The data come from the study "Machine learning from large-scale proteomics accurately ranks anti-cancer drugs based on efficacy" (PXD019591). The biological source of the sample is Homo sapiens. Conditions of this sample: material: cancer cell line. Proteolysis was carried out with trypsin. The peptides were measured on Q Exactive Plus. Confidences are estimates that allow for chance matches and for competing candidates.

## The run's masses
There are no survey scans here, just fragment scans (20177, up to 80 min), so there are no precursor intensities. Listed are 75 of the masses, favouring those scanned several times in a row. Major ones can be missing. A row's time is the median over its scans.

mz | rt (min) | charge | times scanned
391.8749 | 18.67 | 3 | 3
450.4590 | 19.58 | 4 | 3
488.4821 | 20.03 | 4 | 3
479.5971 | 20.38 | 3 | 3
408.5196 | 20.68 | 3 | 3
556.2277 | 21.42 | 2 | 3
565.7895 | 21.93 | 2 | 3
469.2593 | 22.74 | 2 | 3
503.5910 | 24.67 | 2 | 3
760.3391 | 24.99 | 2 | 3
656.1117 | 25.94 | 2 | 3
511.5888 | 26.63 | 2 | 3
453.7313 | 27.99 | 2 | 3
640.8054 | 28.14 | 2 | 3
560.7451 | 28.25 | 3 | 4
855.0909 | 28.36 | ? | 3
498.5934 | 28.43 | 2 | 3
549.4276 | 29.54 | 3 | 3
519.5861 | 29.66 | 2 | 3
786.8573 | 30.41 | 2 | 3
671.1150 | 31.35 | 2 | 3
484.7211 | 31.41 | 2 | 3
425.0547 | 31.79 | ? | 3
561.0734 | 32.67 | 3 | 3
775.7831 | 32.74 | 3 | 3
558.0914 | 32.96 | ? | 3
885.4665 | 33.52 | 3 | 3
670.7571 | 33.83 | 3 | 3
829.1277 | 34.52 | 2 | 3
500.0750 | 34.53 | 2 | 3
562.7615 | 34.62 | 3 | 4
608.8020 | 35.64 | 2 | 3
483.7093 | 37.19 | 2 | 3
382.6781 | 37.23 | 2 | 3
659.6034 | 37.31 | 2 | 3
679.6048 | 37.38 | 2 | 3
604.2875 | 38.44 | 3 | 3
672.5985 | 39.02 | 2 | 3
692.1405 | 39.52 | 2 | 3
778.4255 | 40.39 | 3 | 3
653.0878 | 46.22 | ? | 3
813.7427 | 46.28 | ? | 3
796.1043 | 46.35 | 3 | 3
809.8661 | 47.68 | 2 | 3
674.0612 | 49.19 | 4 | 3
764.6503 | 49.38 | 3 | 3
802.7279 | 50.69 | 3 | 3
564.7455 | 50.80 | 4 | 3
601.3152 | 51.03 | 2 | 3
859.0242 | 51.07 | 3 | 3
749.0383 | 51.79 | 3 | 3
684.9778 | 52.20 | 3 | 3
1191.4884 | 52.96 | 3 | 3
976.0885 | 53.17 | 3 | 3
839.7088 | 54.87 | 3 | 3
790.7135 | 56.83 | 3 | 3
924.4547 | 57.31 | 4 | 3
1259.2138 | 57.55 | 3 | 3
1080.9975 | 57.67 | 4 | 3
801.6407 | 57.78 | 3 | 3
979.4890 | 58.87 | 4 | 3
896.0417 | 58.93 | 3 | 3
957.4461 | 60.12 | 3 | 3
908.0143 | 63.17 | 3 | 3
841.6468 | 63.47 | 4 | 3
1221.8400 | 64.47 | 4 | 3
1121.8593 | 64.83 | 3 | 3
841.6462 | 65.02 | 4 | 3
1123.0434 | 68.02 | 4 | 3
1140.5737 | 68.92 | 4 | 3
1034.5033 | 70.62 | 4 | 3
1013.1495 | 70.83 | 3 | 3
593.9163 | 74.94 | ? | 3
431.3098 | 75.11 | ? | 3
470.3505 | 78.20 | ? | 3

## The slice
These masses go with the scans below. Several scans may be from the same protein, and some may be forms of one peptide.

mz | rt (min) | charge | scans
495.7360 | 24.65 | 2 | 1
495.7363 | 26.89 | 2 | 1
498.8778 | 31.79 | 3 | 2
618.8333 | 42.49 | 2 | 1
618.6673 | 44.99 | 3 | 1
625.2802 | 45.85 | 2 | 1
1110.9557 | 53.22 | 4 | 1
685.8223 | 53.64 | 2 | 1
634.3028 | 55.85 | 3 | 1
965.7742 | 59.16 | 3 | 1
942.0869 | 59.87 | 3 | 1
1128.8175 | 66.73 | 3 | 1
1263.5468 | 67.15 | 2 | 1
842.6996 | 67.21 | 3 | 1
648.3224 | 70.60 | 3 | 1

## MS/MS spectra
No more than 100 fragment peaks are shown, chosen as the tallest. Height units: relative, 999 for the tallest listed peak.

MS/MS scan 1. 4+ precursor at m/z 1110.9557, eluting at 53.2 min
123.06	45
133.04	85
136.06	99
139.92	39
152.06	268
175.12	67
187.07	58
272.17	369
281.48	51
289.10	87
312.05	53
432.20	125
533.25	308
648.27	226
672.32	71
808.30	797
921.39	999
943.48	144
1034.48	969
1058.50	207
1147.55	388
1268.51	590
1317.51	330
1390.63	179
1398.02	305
Suggested sequence: KGEEEVTAVDGYET(ph)DHQDYC(cam)EVC(cam)QQGGEIILC(cam)DTC(cam)PR
Reliability: possible
Alternatives: KGEEEVTAVDGY(ph)ETDHQDYC(cam)EVC(cam)QQGGEIILC(cam)DTC(cam)PR - unlikely; KGEEEVTAVDGYETDHQDY(ph)C(cam)EVC(cam)QQGGEIILC(cam)DTC(cam)PR - unlikely
Interpreted peaks under the best match:
921.39	y7
1034.48	y8
808.30	y6
1147.55	y9
272.17	y2
533.25	y4
1398.02	b23²⁺
648.27	y5
1058.50	b10
1390.63	y12
943.48	b9
432.20	y3
289.10	internal C(cam)Q
133.04	imm. C(cam)
672.32	b6
175.12	y1
187.07	internal GE

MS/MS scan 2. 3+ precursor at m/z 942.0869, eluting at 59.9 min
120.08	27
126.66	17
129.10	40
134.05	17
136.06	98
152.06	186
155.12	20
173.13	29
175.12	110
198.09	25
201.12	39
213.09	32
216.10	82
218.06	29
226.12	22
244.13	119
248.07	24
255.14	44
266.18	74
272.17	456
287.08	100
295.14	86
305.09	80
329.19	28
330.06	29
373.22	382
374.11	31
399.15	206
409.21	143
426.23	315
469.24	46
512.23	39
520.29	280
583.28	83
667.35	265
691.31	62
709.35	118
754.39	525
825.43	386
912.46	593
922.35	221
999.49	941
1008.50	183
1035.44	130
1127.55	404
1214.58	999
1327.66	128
Suggested sequence: KDS(ph)LPDADLASC(cam)GSLSQSSASFFTPR
Reliability: confident
Interpreted peaks:
1214.58	y11
999.49	y9
912.46	y8
754.39	y6
272.17	y2
1127.55	y10
825.43	y7
373.22	y3
426.23	b4-H3PO4
520.29	y4
667.35	y5
922.35	b8
399.15	internal PDAD
1008.50	b10-H3PO4
1035.44	b9
1327.66	y12
244.13	b2
709.35	b7-H3PO4
175.12	y1
287.08	internal SC(cam)G-H2O
216.10	internal SQ
305.09	internal SC(cam)G
469.24	b9-H3PO4²⁺
255.14	y2-NH3
512.23	internal PDADL
201.12	internal SL
213.09	internal PD
218.06	internal C(cam)G
173.13	internal SL-CO
120.08	imm. F
198.09	internal SQ-H2O
248.07	internal SC(cam)
226.12	b2-H2O

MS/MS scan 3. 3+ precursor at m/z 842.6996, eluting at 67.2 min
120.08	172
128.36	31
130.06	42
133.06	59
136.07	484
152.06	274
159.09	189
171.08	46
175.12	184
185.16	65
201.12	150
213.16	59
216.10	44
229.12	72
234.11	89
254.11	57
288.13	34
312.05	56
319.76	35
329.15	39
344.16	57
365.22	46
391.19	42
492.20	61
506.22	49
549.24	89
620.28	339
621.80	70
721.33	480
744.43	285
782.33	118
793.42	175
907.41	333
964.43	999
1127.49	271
Suggested sequence: LVTS(ph)PC(cam)C(cam)IVTSTYGWTANMER
Reliability: possible
Alternatives: LVTSPC(cam)C(cam)IVTS(ph)TYGWTANMER - unlikely; LVTSPC(cam)C(cam)IVT(ph)STYGWTANMER - unlikely; LVT(ph)SPC(cam)C(cam)IVTSTYGWTANMER - unlikely
Interpreted peaks under the best match:
964.43	y8
721.33	y6
620.28	y5
907.41	y7
1127.49	y9
159.09	imm. W
175.12	y1
201.12	internal VT
549.24	y4
185.16	a2
213.16	b2
288.13	internal WT

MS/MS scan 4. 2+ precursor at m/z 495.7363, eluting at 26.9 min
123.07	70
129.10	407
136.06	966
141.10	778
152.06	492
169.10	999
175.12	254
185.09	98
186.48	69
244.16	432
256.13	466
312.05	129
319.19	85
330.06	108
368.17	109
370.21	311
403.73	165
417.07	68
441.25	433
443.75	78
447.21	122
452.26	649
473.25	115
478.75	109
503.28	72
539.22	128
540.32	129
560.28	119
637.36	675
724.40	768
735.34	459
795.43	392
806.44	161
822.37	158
Suggested sequence: PASPVAGS(ph)PK
Reliability: confident
Interpreted peaks:
169.10	b2
141.10	a2
724.40	y8-H3PO4
637.36	y7-H3PO4
256.13	b3
735.34	y7
441.25	y5-H3PO4
244.16	y2
129.10	y1-H2O
795.43	y9-H3PO4
370.21	y4-H3PO4
822.37	y8
540.32	y6-H3PO4
539.22	y5
447.21	y9²⁺
368.17	y7²⁺
185.09	internal SP
319.19	y7-H3PO4²⁺

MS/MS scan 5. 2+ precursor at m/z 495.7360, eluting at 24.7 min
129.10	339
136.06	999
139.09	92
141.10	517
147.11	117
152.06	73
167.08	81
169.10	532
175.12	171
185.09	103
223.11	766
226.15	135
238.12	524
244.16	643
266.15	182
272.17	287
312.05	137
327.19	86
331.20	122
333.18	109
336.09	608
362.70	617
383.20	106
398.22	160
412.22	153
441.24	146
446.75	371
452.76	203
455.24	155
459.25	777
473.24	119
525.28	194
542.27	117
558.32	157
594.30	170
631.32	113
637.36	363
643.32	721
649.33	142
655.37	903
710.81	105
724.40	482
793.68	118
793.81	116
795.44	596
Suggested sequence: PAS(ph)PVAGSPK
Reliability: confident
Interpreted peaks:
655.37	y7
459.25	y5
244.16	y2
362.70	y8-H3PO4²⁺
336.09	b3
795.44	y9-H3PO4
169.10	b2
238.12	b3-H3PO4
141.10	a2
724.40	y8-H3PO4
637.36	y7-H2O
129.10	y1-H2O
398.22	y9-H3PO4²⁺
558.32	y6
412.22	internal PVAGS
441.24	y5-H2O
649.33	b8-H3PO4
226.15	y2-H2O
331.20	y3
147.11	y1
185.09	internal SP
167.08	internal SP-H2O

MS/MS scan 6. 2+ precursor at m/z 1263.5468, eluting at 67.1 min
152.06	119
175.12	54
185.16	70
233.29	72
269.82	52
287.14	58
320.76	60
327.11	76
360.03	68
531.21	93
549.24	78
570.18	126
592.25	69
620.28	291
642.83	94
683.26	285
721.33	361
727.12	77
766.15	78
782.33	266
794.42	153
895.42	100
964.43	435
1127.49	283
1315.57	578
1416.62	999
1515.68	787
Suggested sequence: LVTS(ph)PC(cam)C(cam)IVTSTYGWTANMER
Reliability: likely
Alternatives: LVT(ph)SPC(cam)C(cam)IVTSTYGWTANMER - unlikely
Interpreted peaks under the best match:
1416.62	y12
1515.68	y13
1315.57	y11
964.43	y8
721.33	y6
620.28	y5
1127.49	y9
531.21	internal PC(cam)C(cam)I
549.24	y4
185.16	a2
287.14	y2-NH3
175.12	y1

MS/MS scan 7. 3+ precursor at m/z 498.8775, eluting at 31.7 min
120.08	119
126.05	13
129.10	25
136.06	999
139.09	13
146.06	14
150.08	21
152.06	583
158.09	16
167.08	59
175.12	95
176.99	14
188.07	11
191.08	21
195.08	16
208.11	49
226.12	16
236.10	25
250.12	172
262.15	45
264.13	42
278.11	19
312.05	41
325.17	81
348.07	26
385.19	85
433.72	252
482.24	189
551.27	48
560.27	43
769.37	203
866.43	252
Suggested sequence: NYSS(ph)PPPC(cam)HLSR
Reliability: possible
Alternatives: NYS(ph)SPPPC(cam)HLSR - unlikely
Interpreted peaks under the best match:
433.72	y7²⁺
866.43	y7
769.37	y6
482.24	y8²⁺
250.12	a2
175.12	y1
385.19	y6²⁺
262.15	y2
560.27	y10-H3PO4²⁺
278.11	b2
158.09	y1-NH3

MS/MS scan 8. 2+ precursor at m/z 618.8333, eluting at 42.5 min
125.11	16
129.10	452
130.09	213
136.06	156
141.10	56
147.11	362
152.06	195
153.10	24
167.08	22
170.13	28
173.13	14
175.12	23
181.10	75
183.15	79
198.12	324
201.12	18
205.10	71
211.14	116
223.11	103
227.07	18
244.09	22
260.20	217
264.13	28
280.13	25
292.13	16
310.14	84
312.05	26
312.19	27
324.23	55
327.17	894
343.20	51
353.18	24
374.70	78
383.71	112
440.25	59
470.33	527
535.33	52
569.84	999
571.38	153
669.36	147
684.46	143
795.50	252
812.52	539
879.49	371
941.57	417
Suggested sequence: S(ph)KEQLTPLIK
Reliability: confident
Interpreted peaks:
569.84	precursor-H3PO4²⁺
327.17	b3-H3PO4
812.52	y7
470.33	y4
129.10	y1-H2O
941.57	y8
879.49	b8-H3PO4
147.11	y1
198.12	b2-H3PO4
795.50	y7-NH3
260.20	y2
130.09	y1-NH3
571.38	y5
669.36	b6-H3PO4
684.46	y6
211.14	internal PL
383.71	b7-H3PO4²⁺
183.15	internal PL-CO
440.25	b8-H3PO4²⁺
324.23	internal PLI
535.33	y9²⁺
343.20	internal QLT
312.19	internal LTP

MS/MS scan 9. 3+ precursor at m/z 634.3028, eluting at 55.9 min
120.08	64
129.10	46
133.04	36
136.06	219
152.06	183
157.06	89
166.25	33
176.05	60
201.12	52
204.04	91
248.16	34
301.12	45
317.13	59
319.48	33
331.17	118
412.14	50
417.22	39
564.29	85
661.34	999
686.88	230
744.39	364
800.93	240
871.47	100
Suggested sequence: SDLDYIRS(ph)PLPFQNR
Reliability: confident
Interpreted peaks:
661.34	y5
744.39	y12-H3PO4²⁺
800.93	y13-H3PO4²⁺
686.88	y11-H3PO4²⁺
331.17	y5²⁺
871.47	y7
564.29	y4
120.08	imm. F
417.22	y3

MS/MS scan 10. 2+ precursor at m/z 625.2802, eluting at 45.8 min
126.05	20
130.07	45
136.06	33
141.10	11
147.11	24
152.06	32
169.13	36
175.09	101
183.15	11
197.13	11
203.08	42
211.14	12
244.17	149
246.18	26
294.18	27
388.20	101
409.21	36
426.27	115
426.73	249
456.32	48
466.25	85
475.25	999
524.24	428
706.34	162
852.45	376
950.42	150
Suggested sequence: MAPPVDDLS(ph)PK
Reliability: confident
Interpreted peaks:
475.25	y9-H3PO4²⁺
852.45	y8-H3PO4
426.73	y8-H3PO4²⁺
950.42	y8
244.17	y2
426.27	y4-H3PO4
175.09	a2
203.08	b2
169.13	internal PV-CO
409.21	internal PPVD
294.18	internal PPV
147.11	y1
197.13	internal PV

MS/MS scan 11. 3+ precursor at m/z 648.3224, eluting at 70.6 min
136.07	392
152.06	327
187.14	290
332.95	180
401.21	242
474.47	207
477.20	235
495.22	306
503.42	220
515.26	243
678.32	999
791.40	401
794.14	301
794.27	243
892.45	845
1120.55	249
Suggested sequence: ITIS(ph)SLQDLTLYNPER
Reliability: unlikely
Alternatives: IT(ph)ISSLQDLTLYNPER - unlikely; ITISS(ph)LQDLTLYNPER - unlikely
Interpreted peaks under the best match:
678.32	y5
892.45	y7
791.40	y6
495.22	b4
187.14	a2
1120.55	y9
515.26	y4
401.21	y3

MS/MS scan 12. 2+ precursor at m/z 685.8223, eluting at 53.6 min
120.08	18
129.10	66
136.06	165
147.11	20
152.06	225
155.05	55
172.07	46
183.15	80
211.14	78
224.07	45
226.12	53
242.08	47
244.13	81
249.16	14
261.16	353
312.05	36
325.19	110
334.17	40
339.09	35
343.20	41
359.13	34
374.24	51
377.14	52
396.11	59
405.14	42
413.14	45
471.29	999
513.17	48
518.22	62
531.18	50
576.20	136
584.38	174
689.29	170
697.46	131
Suggested sequence: GNS(ph)DGYIIPINK
Reliability: confident
Interpreted peaks:
471.29	y4
261.16	y2
584.38	y5
689.29	b7-H3PO4
576.20	b6-H3PO4
697.46	y6
325.19	internal PIN
244.13	y2-NH3
183.15	internal IP-CO
211.14	internal IP
129.10	y1-H2O
155.05	b2-NH3
374.24	y3
172.07	b2
413.14	b5-H3PO4
334.17	internal GYI
147.11	y1

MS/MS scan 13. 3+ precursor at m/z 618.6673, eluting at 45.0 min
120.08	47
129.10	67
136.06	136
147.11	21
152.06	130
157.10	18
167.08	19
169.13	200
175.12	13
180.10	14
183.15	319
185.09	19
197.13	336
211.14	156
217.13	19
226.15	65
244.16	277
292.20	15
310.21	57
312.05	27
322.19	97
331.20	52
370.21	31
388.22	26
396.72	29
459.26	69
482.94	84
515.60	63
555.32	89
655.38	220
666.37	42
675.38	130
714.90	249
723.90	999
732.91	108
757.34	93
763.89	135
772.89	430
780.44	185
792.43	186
Compared with scan 5, this peptide measures about 863.52 Da heavier. The peaks in common include that scan's y1, y2, y3, y5 and y7.
Suggested sequence: VPLPSTIRPAS(ph)PVAGSPK
Reliability: probable
Interpreted peaks:
723.90	y15-H3PO4²⁺
772.89	y15²⁺
197.13	b2
183.15	internal PL-CO
244.16	y2
655.38	y7
169.13	a2
780.44	y16-H3PO4²⁺
211.14	internal PL
763.89	y15-H2O²⁺
675.38	y14-H3PO4²⁺
555.32	internal PSTIR
459.26	y5
129.10	y1-H2O
226.15	y2-H2O
515.60	y15³⁺
310.21	b3
331.20	y3
370.21	y4-H2O
388.22	y4
147.11	y1
185.09	internal PS
167.08	internal PS-H2O
157.10	y3-H2O²⁺
292.20	b3-H2O

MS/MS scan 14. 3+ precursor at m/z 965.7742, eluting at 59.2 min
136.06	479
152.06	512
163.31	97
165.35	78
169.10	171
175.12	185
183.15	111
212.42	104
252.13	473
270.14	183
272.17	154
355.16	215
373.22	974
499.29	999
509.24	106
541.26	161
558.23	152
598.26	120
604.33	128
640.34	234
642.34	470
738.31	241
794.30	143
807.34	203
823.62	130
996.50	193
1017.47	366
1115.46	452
Suggested sequence: LPSSSGLPAADVSPATAEEPLS(ph)PST(ph)PTR
Reliability: likely
Alternatives: LPSSSGLPAADVSPATAEEPLS(ph)PS(ph)TPTR - unlikely
Interpreted peaks under the best match:
373.22	y3
252.13	internal PAT-H2O
642.34	b7
1115.46	y9
1017.47	y9-H3PO4
738.31	y6
640.34	y6-H3PO4
355.16	internal PAAD
807.34	y7-H3PO4
996.50	b11
175.12	y1
270.14	internal PAT
169.10	internal PA
558.23	y9²⁺
183.15	a2
509.24	y9-H3PO4²⁺

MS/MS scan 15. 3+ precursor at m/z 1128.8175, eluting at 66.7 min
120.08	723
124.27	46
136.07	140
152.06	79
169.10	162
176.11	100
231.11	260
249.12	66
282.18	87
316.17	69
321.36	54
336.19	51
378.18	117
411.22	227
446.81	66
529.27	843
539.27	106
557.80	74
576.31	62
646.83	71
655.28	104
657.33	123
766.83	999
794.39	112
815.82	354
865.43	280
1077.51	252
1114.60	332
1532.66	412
Suggested sequence: FTFPALEEDVIYDDVPC(cam)ES(ph)PDAHQPGAER
Reliability: probable
Interpreted peaks:
766.83	y14-H3PO4²⁺
529.27	y5
120.08	imm. F
1532.66	y14-H3PO4
815.82	y14²⁺
865.43	y8
231.11	b2-H2O
1077.51	y10
411.22	internal PALE
657.33	y6
378.18	b3-H2O
794.39	y7
539.27	y10²⁺
282.18	internal PAL
316.17	internal FPA
249.12	b2

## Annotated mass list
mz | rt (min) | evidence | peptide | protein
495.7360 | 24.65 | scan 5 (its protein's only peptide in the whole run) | PAS(ph)PVAGSPK | COASY (rests on one peptide)
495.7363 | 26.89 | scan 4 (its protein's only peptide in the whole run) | PASPVAGS(ph)PK | COASY (rests on one peptide)
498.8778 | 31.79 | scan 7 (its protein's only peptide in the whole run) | NYSS(ph)PPPC(cam)HLSR (site uncertain) | NFX1 (rests on one peptide)
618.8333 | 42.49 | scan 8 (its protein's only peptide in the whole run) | S(ph)KEQLTPLIK | APOA2 (rests on one peptide)
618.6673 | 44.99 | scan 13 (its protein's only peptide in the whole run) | VPLPSTIRPAS(ph)PVAGSPK | COASY (rests on one peptide)
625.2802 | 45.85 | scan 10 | MAPPVDDLS(ph)PK | PHF3
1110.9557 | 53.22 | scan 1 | KGEEEVTAVDGYET(ph)DHQDYC(cam)EVC(cam)QQGGEIILC(cam)DTC(cam)PR (site uncertain) | CHD4
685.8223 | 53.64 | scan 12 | GNS(ph)DGYIIPINK | ADGRL2
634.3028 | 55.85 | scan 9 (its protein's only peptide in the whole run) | SDLDYIRS(ph)PLPFQNR | AKAP9 (rests on one peptide)
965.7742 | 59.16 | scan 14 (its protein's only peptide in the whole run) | LPSSSGLPAADVSPATAEEPLS(ph)PST(ph)PTR (site uncertain) | ZZEF1 (rests on one peptide)
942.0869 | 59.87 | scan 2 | KDS(ph)LPDADLASC(cam)GSLSQSSASFFTPR | PHLDB2
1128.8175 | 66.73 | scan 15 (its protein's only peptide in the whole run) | FTFPALEEDVIYDDVPC(cam)ES(ph)PDAHQPGAER | ARHGEF10L (rests on one peptide)
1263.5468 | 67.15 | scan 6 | LVTS(ph)PC(cam)C(cam)IVTSTYGWTANMER (site uncertain) | HSP90AA1
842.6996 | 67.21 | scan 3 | LVTS(ph)PC(cam)C(cam)IVTSTYGWTANMER (site uncertain) | HSP90AA1
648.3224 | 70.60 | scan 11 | ITIS(ph)SLQDLTLYNPER (site uncertain) | IGF2BP1

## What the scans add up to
- Scans 4, 5 and 13: 2 peptides of Bifunctional coenzyme A synthase (COASY, Q13057). These scans cover residues 168-185 of its 564 residues.